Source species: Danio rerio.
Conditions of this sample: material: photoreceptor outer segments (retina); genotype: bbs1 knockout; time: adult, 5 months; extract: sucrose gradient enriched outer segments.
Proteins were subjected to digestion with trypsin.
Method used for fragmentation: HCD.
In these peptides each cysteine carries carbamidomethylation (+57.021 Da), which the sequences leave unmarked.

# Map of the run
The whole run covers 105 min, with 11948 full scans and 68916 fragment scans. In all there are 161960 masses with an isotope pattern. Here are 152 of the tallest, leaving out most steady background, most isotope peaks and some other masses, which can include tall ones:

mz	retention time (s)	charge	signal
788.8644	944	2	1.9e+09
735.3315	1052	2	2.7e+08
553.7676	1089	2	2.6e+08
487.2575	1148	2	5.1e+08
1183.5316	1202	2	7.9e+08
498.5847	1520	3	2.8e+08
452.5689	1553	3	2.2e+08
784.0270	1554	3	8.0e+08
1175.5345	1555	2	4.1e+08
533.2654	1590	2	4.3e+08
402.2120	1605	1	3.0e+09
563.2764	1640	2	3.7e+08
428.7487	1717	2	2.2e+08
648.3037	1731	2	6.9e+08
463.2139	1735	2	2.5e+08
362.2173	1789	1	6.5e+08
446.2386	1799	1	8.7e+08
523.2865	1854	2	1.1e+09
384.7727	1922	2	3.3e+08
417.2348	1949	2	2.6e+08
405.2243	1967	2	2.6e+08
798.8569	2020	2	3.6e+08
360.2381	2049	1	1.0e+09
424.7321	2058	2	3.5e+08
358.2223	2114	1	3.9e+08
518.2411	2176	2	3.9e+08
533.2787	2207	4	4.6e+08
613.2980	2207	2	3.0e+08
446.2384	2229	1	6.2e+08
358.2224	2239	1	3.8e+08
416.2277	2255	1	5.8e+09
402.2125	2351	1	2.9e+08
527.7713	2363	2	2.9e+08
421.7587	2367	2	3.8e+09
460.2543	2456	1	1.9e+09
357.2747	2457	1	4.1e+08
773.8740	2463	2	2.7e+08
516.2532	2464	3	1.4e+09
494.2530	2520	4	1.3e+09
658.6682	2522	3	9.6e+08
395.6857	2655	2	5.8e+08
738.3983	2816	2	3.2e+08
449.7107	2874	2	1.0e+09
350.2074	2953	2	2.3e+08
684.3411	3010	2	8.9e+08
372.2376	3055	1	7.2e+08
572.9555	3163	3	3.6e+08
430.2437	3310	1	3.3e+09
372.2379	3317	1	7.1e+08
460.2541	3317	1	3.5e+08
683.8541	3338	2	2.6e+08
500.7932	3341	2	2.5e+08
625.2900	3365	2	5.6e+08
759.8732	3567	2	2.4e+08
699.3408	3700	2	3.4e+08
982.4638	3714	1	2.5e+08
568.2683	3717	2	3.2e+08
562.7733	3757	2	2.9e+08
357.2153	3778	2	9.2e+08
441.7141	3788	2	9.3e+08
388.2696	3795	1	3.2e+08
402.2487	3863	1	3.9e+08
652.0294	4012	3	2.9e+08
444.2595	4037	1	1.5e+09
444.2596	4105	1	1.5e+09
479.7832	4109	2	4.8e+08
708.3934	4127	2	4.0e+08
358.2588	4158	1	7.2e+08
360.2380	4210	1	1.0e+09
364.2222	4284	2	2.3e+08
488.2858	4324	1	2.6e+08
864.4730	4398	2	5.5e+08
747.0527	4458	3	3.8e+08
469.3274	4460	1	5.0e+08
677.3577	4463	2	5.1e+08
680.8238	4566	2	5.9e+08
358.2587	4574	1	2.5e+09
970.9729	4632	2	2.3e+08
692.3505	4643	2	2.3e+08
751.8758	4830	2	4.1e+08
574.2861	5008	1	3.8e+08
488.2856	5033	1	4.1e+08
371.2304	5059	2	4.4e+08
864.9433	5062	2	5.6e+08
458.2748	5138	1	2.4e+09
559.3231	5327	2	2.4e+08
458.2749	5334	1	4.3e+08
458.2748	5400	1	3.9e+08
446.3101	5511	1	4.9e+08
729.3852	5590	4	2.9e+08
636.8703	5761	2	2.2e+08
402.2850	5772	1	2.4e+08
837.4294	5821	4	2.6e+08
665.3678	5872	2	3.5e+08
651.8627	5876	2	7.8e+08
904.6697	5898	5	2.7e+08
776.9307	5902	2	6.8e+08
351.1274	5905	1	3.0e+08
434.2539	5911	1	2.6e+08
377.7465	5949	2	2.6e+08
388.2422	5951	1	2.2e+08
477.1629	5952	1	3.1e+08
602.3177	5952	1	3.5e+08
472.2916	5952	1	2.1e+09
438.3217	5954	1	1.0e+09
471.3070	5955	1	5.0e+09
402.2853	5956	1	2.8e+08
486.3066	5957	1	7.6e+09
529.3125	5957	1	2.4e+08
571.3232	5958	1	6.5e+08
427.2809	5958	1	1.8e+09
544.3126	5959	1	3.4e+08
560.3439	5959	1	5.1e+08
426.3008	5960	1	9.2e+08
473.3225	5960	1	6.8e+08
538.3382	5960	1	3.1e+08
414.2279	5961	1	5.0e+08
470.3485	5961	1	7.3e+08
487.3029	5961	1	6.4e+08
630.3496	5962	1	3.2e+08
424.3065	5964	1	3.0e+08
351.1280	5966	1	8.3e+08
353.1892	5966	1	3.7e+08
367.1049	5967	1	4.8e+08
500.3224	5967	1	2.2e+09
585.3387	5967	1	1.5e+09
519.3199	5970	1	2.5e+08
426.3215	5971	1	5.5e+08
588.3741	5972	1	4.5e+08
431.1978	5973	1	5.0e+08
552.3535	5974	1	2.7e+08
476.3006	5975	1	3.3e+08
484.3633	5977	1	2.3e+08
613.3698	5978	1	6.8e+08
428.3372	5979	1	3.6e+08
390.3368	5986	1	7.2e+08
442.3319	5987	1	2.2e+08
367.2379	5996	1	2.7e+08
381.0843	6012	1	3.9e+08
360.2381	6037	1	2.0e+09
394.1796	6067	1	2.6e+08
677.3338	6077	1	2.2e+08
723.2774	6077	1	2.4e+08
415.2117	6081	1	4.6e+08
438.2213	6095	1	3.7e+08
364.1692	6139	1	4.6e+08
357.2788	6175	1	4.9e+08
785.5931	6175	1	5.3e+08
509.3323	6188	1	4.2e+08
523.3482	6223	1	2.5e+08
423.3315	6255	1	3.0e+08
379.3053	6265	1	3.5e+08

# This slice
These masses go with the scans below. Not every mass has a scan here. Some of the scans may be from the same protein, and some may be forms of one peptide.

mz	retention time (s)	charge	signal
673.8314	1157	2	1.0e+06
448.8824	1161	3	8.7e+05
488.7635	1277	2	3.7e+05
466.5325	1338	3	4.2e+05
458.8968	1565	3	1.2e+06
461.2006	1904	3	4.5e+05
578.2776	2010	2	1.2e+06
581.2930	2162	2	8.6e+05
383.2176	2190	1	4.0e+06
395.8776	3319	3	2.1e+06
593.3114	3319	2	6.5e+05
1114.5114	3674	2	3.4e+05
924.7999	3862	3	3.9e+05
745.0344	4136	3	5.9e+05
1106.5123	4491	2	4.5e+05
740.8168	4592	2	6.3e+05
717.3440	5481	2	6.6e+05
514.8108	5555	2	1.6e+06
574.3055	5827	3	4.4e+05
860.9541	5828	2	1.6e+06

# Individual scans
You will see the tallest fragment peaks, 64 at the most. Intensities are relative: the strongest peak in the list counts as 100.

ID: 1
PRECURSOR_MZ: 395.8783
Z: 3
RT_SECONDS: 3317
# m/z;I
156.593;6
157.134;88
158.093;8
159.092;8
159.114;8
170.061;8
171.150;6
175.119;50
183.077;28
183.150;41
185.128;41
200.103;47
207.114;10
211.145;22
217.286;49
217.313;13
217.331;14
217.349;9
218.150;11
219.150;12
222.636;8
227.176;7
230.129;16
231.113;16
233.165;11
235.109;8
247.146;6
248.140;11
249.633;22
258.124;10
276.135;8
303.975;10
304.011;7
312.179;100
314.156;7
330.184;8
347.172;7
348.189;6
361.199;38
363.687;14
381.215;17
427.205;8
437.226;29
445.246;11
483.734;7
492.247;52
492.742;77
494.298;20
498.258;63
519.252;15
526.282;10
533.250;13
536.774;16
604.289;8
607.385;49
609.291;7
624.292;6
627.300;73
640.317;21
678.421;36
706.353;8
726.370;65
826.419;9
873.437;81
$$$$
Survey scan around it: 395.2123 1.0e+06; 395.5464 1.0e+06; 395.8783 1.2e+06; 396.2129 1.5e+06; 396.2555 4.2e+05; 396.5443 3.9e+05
Putative IDs:
  LAQFVEHWR (prob. 99%)
Source protein: Spectrin alpha chain, non-erythrocytic 1 (sptan1, A0A8M9PQF2)
Annotated peaks: 175.119 y1, 361.199 y2, 498.258 y3, 249.633 y3^2, 627.300 y4, 314.156 y4^2, 726.370 y5, 363.687 y5^2, 873.437 y6, 437.226 y6^2, 536.774 y8^2, 185.128 b2, 158.093 y1-NH3, 609.291 y4-H2O, 492.247 y7-H2O^2, 492.742 y7-NH3^2, 157.134 a2, 200.103 internal AQ, 219.150 internal FV-CO, 247.146 internal FV, 248.140 internal QF-CO, 276.135 internal QF, 347.172 internal AQF, 159.092 immonium W

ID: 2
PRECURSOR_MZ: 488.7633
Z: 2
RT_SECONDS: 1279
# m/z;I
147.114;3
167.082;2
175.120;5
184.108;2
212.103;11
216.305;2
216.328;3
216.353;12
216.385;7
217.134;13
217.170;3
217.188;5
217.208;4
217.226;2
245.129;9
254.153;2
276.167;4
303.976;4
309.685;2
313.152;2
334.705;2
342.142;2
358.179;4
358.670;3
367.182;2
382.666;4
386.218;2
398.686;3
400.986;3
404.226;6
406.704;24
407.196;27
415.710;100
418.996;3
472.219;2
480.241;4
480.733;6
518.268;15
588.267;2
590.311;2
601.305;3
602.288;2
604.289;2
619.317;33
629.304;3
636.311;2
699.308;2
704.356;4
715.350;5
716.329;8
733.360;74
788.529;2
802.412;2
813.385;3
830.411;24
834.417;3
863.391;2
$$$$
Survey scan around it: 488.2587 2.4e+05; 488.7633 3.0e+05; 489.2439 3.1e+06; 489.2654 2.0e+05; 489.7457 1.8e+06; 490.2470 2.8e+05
Putative IDs: no confident match
A peptide near this m/z would explain some peaks: FPNTNQTR, 2+, precursor 489.24. Ions: 175.120 y1, 245.129 b2, 276.167 y2, 404.226 y3, 518.268 y4, 619.317 y5, 733.360 y6, 830.411 y7

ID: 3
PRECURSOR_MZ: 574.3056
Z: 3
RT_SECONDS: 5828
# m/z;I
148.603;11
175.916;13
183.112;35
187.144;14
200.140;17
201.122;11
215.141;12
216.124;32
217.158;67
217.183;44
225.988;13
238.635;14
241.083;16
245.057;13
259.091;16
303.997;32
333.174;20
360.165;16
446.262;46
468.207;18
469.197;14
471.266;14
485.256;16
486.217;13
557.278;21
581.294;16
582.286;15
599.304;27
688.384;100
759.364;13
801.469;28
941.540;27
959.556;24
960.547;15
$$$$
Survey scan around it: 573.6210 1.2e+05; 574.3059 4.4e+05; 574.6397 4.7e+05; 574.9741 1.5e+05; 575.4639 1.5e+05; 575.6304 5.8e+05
Putative IDs:
  QVEELYGTLLELGEK (prob. 99%)
Source protein: Spectrin alpha chain, non-erythrocytic 1 (sptan1, A0A8M9PQF2)
Annotated peaks: 333.174 y3, 446.262 y4, 688.384 y6, 801.469 y7, 959.556 y9, 486.217 b4, 599.304 b5, 941.540 y9-H2O, 471.266 y9-H2O^2, 468.207 b4-H2O, 469.197 b4-NH3, 581.294 b5-H2O, 582.286 b5-NH3, 200.140 a2, 241.083 internal EE-H2O, 259.091 internal EE

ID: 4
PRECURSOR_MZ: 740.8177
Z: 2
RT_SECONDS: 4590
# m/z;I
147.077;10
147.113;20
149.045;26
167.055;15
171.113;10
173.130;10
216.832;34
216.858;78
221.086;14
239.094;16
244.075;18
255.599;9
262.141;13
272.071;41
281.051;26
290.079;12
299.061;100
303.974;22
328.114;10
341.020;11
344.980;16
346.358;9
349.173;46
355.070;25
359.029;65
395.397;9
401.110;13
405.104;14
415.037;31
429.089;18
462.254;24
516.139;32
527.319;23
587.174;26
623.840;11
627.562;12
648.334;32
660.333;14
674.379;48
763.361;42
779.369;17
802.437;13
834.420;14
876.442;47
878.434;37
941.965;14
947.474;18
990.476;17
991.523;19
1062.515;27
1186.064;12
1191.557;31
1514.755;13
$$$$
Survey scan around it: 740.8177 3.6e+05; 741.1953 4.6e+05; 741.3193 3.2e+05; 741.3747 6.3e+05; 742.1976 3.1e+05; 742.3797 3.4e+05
Putative IDs:
  ECEDALDWISDK (prob. 99%)
Source protein: Spectrin alpha chain, non-erythrocytic 1 (sptan1, A0A8M9PQF2)
Annotated peaks: 147.113 y1, 262.141 y2, 349.173 y3, 462.254 y4, 648.334 y5, 763.361 y6, 876.442 y7, 947.474 y8, 1062.515 y9, 1191.557 y10, 290.079 b2, 272.071 b2-H2O, 401.110 b3-H2O, 516.139 b4-H2O, 587.174 b5-H2O, 405.104 internal CED

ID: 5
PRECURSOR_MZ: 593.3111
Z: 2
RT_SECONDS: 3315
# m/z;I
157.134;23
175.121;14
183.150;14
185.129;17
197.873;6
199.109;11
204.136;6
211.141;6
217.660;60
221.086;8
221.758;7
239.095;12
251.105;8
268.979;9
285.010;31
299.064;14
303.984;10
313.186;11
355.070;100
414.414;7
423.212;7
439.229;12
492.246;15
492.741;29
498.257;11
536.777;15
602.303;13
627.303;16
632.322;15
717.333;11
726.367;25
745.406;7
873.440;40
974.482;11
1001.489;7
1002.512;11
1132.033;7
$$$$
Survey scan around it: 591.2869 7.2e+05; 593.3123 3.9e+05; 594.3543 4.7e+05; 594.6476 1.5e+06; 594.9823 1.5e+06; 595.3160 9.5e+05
The same neutral mass as scan 1, at another charge and at about the same time. Recurring here: that scan's b2, y1, y3, y4, y5, y6 and y8^2.
Putative IDs:
  LAQFVEHWR (prob. 99%)
Source protein: Spectrin alpha chain, non-erythrocytic 1 (sptan1, A0A8M9PQF2)
Annotated peaks: 175.121 y1, 498.257 y3, 627.303 y4, 726.367 y5, 873.440 y6, 1001.489 y7, 536.777 y8^2, 185.129 b2, 313.186 b3, 492.246 y7-H2O^2, 492.741 y7-NH3^2, 157.134 a2

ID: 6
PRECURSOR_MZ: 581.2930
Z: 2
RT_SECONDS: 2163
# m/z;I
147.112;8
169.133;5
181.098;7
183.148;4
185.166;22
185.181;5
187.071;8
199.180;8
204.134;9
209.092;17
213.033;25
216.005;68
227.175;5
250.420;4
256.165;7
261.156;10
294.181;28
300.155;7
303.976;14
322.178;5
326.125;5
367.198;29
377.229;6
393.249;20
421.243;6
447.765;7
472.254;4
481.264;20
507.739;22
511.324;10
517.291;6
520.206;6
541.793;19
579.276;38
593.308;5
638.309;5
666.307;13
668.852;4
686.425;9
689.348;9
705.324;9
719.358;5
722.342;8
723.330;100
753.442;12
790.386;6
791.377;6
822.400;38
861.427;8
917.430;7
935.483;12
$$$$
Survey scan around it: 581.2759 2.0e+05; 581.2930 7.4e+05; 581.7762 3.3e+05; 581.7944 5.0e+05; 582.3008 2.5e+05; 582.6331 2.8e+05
Putative IDs:
  EPIVGSPDYGK (prob. 99%)
Source protein: Spectrin alpha chain, non-erythrocytic 1 (sptan1, A0A8M9PQF2)
Annotated peaks: 147.112 y1, 204.134 y2, 367.198 y3, 579.276 y5, 666.307 y6, 723.330 y7, 822.400 y8, 935.483 y9, 705.324 y7-H2O, 209.092 b2-H2O, 322.178 b3-H2O, 421.243 b4-H2O

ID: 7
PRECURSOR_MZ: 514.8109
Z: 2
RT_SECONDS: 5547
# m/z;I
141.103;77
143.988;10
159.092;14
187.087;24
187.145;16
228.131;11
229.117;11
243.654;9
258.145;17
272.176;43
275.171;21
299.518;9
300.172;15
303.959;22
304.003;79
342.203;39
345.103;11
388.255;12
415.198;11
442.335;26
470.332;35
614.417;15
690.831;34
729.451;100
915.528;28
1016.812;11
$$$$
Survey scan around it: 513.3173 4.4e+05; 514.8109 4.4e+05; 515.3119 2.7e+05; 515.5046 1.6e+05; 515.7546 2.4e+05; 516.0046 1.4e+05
Putative IDs:
  LWDLLLQK (prob. 99%)
Source protein: Spectrin alpha chain, non-erythrocytic 1 (sptan1, A0A8M9PQF2)
Annotated peaks: 275.171 y2, 388.255 y3, 614.417 y5, 729.451 y6, 915.528 y7, 300.172 b2, 415.198 b3, 258.145 y2-NH3, 272.176 a2, 342.203 internal DLL, 159.092 immonium W

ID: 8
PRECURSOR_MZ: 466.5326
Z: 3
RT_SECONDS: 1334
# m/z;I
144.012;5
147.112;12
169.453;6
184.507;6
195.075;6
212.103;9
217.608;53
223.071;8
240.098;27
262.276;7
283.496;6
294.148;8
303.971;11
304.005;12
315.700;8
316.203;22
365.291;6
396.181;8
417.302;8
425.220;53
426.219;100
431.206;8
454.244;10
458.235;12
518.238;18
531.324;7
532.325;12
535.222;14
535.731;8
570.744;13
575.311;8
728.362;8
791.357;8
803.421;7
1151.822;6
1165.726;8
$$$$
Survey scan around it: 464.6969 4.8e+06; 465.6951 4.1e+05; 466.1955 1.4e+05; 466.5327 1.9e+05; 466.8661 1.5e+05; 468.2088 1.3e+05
Putative IDs:
  EQADYCISHM(ox)K (prob. 99%)
Source protein: Spectrin alpha chain, non-erythrocytic 1 (sptan1, A0A8M9PQF2)
Annotated peaks: 147.112 y1, 294.148 y2, 431.206 y3, 518.238 y4, 791.357 y6, 396.181 y6^2, 535.222 y8^2, 570.744 y9^2, 454.244 y4-CH4SO, 240.098 b2-H2O

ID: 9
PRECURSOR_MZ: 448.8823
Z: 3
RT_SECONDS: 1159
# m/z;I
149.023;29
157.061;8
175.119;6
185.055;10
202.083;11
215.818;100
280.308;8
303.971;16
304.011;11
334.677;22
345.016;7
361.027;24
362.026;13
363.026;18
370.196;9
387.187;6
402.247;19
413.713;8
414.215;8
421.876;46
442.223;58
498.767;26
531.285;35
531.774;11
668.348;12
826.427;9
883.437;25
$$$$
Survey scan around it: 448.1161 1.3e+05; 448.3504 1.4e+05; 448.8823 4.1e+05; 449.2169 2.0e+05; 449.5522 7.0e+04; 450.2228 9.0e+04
Putative IDs:
  SNM(ox)LGSAHEVQR (prob. 99%)
Source protein: Spectrin alpha chain, non-erythrocytic 1 (sptan1, A0A8M9PQF2)
Annotated peaks: 175.119 y1, 402.247 y3, 531.285 y4, 668.348 y5, 334.677 y5^2, 370.196 y6^2, 413.713 y7^2, 883.437 y8, 442.223 y8^2, 498.767 y9^2, 202.083 b2, 185.055 b2-NH3

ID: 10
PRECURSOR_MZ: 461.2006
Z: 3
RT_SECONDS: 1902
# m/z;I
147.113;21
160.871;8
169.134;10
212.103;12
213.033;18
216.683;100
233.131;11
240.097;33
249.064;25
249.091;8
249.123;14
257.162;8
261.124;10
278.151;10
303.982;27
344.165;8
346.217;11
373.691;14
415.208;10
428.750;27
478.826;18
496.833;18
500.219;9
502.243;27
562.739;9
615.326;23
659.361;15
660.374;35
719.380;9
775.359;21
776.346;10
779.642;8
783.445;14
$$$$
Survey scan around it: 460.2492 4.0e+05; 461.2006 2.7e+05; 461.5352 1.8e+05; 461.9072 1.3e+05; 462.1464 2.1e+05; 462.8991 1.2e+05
Against scan 8, the neutral mass is about 16.00 Da lighter. The peaks in common include scan 8's y1. Shifted by that mass, divided by the ion's charge: that scan's y2 to 278.151, y3 to 415.208, y4 to 502.243, y6 to 775.359, y9^2 to 562.739.
Putative IDs:
  EQADYCISHMK (prob. 99%)
Source protein: Spectrin alpha chain, non-erythrocytic 1 (sptan1, A0A8M9PQF2)
Annotated peaks: 147.113 y1, 278.151 y2, 415.208 y3, 502.243 y4, 615.326 y5, 775.359 y6, 562.739 y9^2, 261.124 y2-NH3, 240.097 b2-H2O

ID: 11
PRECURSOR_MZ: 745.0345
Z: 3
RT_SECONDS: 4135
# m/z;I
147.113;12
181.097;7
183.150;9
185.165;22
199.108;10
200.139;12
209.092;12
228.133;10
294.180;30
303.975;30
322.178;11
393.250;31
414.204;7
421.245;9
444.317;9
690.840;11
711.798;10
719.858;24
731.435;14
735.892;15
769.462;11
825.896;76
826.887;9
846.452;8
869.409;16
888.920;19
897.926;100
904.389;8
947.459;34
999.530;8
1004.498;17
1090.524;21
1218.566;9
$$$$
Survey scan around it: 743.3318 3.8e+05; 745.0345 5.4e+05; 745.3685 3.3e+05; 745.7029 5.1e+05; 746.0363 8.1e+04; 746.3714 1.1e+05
Putative IDs:
  EPIVGSPDYGKDEDSAEALLK (prob. 99%)
Source protein: Spectrin alpha chain, non-erythrocytic 1 (sptan1, A0A8M9PQF2)
Annotated peaks: 147.113 y1, 444.317 y4, 731.435 y7, 846.452 y8, 1090.524 y10, 719.858 y13^2, 825.896 y15^2, 869.409 y16^2, 897.926 y17^2, 947.459 y18^2, 888.920 y17-H2O^2, 209.092 b2-H2O, 322.178 b3-H2O, 421.245 b4-H2O, 199.108 a2

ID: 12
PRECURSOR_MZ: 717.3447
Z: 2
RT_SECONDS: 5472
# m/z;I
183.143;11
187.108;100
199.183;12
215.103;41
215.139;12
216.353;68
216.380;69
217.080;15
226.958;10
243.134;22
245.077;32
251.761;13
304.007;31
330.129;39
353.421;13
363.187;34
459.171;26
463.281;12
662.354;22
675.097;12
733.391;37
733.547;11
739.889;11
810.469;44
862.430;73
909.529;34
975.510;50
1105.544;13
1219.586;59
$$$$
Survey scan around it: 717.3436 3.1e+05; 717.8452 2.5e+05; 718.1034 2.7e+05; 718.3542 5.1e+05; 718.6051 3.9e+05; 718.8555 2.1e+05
Putative IDs:
  DVDEIEAWISEK (prob. 99%)
Source protein: Spectrin alpha chain, non-erythrocytic 1 (sptan1, A0A8M9PQF2)
Annotated peaks: 363.187 y3, 662.354 y5, 733.391 y6, 862.430 y7, 975.510 y8, 1219.586 y10, 215.103 b2, 330.129 b3, 459.171 b4, 187.108 a2, 215.139 internal EI-CO, 217.080 internal SE, 243.134 internal EI, 245.077 internal DE

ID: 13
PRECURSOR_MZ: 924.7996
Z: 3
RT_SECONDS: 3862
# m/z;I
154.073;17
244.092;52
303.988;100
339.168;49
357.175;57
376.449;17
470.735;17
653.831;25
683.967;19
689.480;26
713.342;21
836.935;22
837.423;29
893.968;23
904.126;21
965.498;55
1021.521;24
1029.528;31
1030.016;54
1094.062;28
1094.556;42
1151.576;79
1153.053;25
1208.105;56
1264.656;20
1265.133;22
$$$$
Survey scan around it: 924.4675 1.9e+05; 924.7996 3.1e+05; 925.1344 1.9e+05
Putative IDs:
  ENLLDEQGSIGLRQDQIENQTAATK as its M+1 isotope (prob. 90%)
Source protein: Spectrin alpha chain, non-erythrocytic 1 (sptan1, A0A8M9PQF2)
Annotated peaks: 836.935 y15^2, 965.498 y18^2, 1029.528 y19^2, 1094.062 y20^2, 1151.576 y21^2, 1208.105 y22^2, 1264.656 y23^2, 244.092 b2, 357.175 b3, 339.168 b3-H2O, 1094.556 y20^2 isotope

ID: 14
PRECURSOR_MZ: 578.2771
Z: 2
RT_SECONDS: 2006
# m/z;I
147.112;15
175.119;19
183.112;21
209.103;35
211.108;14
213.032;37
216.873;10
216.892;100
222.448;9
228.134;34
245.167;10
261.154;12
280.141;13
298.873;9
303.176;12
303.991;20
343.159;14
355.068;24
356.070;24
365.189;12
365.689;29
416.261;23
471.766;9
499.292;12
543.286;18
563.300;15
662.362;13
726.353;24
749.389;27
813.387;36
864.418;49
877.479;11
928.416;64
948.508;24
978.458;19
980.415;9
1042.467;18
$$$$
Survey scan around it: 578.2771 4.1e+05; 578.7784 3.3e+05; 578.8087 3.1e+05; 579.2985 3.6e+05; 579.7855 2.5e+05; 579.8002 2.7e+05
Putative IDs:
  LNDSYM(ox)LQR (prob. 99%)
Source protein: Spectrin alpha chain, non-erythrocytic 1 (sptan1, A0A8M9PQF2)
Annotated peaks: 175.119 y1, 303.176 y2, 416.261 y3, 563.300 y4, 726.353 y5, 813.387 y6, 928.416 y7, 1042.467 y8, 228.134 b2, 343.159 b3, 662.362 y5-CH4SO, 749.389 y6-CH4SO, 864.418 y7-CH4SO, 978.458 y8-CH4SO, 211.108 b2-NH3

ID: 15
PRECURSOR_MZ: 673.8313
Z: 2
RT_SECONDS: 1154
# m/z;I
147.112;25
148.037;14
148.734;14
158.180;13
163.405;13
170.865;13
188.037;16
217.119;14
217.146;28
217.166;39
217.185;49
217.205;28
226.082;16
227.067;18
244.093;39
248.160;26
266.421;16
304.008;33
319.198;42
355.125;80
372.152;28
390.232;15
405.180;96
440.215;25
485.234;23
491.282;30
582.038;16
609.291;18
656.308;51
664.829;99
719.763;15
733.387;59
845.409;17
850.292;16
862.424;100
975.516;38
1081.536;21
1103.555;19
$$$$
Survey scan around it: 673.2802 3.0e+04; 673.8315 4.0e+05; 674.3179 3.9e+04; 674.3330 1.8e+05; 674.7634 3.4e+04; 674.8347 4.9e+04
Putative IDs:
  QDQIENQTAATK (prob. 99%)
Source protein: Spectrin alpha chain, non-erythrocytic 1 (sptan1, A0A8M9PQF2)
Annotated peaks: 147.112 y1, 248.160 y2, 319.198 y3, 390.232 y4, 491.282 y5, 733.387 y7, 862.424 y8, 975.516 y9, 1103.555 y10, 244.093 b2, 372.152 b3, 485.234 b4, 845.409 y8-NH3, 226.082 b2-H2O, 227.067 b2-NH3, 355.125 b3-NH3, 664.829 p-H2O^2

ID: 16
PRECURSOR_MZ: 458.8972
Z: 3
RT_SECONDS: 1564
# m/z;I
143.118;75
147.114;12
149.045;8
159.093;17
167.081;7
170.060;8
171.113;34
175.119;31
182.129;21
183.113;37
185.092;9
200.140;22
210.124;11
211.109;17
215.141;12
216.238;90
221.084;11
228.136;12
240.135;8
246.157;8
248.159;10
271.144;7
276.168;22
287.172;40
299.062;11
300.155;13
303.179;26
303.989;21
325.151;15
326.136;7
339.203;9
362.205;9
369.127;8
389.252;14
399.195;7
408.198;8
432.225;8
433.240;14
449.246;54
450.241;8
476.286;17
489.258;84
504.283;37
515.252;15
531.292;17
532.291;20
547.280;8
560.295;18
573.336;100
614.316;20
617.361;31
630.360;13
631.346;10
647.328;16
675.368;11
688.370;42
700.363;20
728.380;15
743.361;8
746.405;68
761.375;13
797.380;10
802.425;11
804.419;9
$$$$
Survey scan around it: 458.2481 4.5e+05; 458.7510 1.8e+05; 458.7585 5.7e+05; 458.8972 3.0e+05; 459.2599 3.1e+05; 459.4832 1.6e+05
Putative IDs:
  KQEEVNSAWQR (prob. 99%)
Source protein: Spectrin alpha chain, non-erythrocytic 1 (sptan1, A0A8M9PQF2)
Annotated peaks: 175.119 y1, 303.179 y2, 489.258 y3, 560.295 y4, 647.328 y5, 761.375 y6, 515.252 b4, 614.316 b5, 408.198 b7^2, 743.361 y6-H2O, 240.135 b2-NH3, 185.092 b3-NH3^2, 797.380 b7-H2O, 399.195 b7-H2O^2, 159.093 immonium W
Further peaks fit a co-eluting peptide: AVELAANTK, 2+, precursor 458.76. Ions: 147.114 y1, 171.113 b2, 248.159 y2, 300.155 b3, 362.205 y3, 433.240 y4, 504.283 y5, 617.361 y6, 746.405 y7

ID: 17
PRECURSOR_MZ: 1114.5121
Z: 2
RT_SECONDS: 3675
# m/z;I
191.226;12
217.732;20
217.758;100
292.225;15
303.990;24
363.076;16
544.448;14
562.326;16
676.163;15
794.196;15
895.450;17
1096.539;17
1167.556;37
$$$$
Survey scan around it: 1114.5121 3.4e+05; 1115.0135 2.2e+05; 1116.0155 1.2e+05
Putative IDs:
  DLNGQADSLM(ox)ASNAFDTSQVK (prob. 60%)
Source protein: Spectrin alpha chain, non-erythrocytic 1 (sptan1, A0A8M9PQF2), if the peptide is right
Annotated peaks: 562.326 y5, 895.450 y8, 1096.539 y10, 1167.556 y11

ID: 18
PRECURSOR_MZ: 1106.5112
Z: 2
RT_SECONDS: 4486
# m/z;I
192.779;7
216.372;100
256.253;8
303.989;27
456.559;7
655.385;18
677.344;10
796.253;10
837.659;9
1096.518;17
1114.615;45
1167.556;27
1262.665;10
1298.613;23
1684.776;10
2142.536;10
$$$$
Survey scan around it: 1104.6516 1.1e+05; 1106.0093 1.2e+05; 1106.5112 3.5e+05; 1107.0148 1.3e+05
Putative IDs:
  DLNGQADSLMASNAFDTSQVK (prob. 90%)
Source protein: Spectrin alpha chain, non-erythrocytic 1 (sptan1, A0A8M9PQF2)
Annotated peaks: 677.344 y6, 1096.518 y10, 1167.556 y11, 1684.776 y16

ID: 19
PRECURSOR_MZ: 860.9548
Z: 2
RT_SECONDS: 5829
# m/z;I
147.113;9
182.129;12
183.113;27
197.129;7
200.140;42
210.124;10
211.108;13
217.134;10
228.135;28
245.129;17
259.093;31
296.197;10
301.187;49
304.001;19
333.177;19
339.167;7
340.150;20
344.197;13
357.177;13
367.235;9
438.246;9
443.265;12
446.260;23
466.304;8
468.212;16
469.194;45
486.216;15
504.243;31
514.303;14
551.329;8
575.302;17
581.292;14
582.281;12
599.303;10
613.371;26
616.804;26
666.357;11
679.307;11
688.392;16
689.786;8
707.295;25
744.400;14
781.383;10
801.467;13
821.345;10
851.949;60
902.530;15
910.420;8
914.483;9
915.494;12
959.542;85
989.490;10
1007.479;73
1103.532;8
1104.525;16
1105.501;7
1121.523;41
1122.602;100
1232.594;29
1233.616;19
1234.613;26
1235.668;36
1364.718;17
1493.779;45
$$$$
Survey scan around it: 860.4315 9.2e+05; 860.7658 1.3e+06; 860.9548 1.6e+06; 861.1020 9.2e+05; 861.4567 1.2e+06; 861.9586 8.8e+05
Same neutral mass as scan 3, in a different charge state and at about the same time. The peaks in common include scan 3's b4, b5, y3, y4, y6, y7 and y9.
Putative IDs:
  QVEELYGTLLELGEK (prob. 99%)
Source protein: Spectrin alpha chain, non-erythrocytic 1 (sptan1, A0A8M9PQF2)
Annotated peaks: 147.113 y1, 333.177 y3, 446.260 y4, 575.302 y5, 688.392 y6, 801.467 y7, 902.530 y8, 959.542 y9, 1122.602 y10, 1235.668 y11, 1364.718 y12, 1493.779 y13, 228.135 b2, 357.177 b3, 486.216 b4, 599.303 b5, 210.124 b2-H2O, 211.108 b2-NH3, 339.167 b3-H2O, 340.150 b3-NH3, 468.212 b4-H2O, 469.194 b4-NH3, 581.292 b5-H2O, 582.281 b5-NH3, 200.140 a2, 851.949 p-H2O^2, 259.093 internal EE
Further peaks fit a co-eluting peptide: FPVVAVMSTGNELLNPEDDLHPGK, 3+, precursor 860.43. Ions: 245.129 b2, 301.187 y3, 344.197 b3, 438.246 y4, 443.265 b4, 514.303 b5, 551.329 y5, 613.371 b6, 666.357 y6, 781.383 y7, 910.420 y8, 1007.479 y9, 1121.523 y10, 1232.594 b12, 1234.613 y11

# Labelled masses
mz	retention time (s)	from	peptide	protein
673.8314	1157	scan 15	QDQIENQTAATK	sptan1
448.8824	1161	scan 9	SNM(ox)LGSAHEVQR	sptan1
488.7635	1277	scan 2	unknown	-
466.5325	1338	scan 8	EQADYCISHM(ox)K	sptan1
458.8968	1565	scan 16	KQEEVNSAWQR	sptan1
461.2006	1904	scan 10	EQADYCISHMK	sptan1
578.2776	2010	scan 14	LNDSYM(ox)LQR	sptan1
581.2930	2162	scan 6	EPIVGSPDYGK	sptan1
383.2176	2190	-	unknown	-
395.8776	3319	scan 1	LAQFVEHWR	sptan1
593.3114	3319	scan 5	LAQFVEHWR	sptan1
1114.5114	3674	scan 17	DLNGQADSLM(ox)ASNAFDTSQVK (uncertain)	sptan1, if the peptide is right
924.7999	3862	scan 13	ENLLDEQGSIGLRQDQIENQTAATK as its M+1 isotope	sptan1
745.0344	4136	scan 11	EPIVGSPDYGKDEDSAEALLK	sptan1
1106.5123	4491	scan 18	DLNGQADSLMASNAFDTSQVK	sptan1
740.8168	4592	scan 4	ECEDALDWISDK	sptan1
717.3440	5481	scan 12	DVDEIEAWISEK	sptan1
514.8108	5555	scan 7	LWDLLLQK	sptan1
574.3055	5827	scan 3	QVEELYGTLLELGEK	sptan1
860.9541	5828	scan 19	QVEELYGTLLELGEK	sptan1

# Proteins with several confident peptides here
- Scans 1, 3, 4, 5, 6, 7, 8, 9, 10, 11, 12, 13, 14, 15, 16, 18 and 19: 14 peptides of Spectrin alpha chain, non-erythrocytic 1 (sptan1, A0A8M9PQF2). These scans cover residues 130-137, 157-168, 229-239, 357-365, 910-930, 1033-1057, 1068-1082, 1229-1240, 1562-1573, 1724-1744, 1853-1861 and 2465-2475 of its 2501 residues. Scan 17 may belong here too.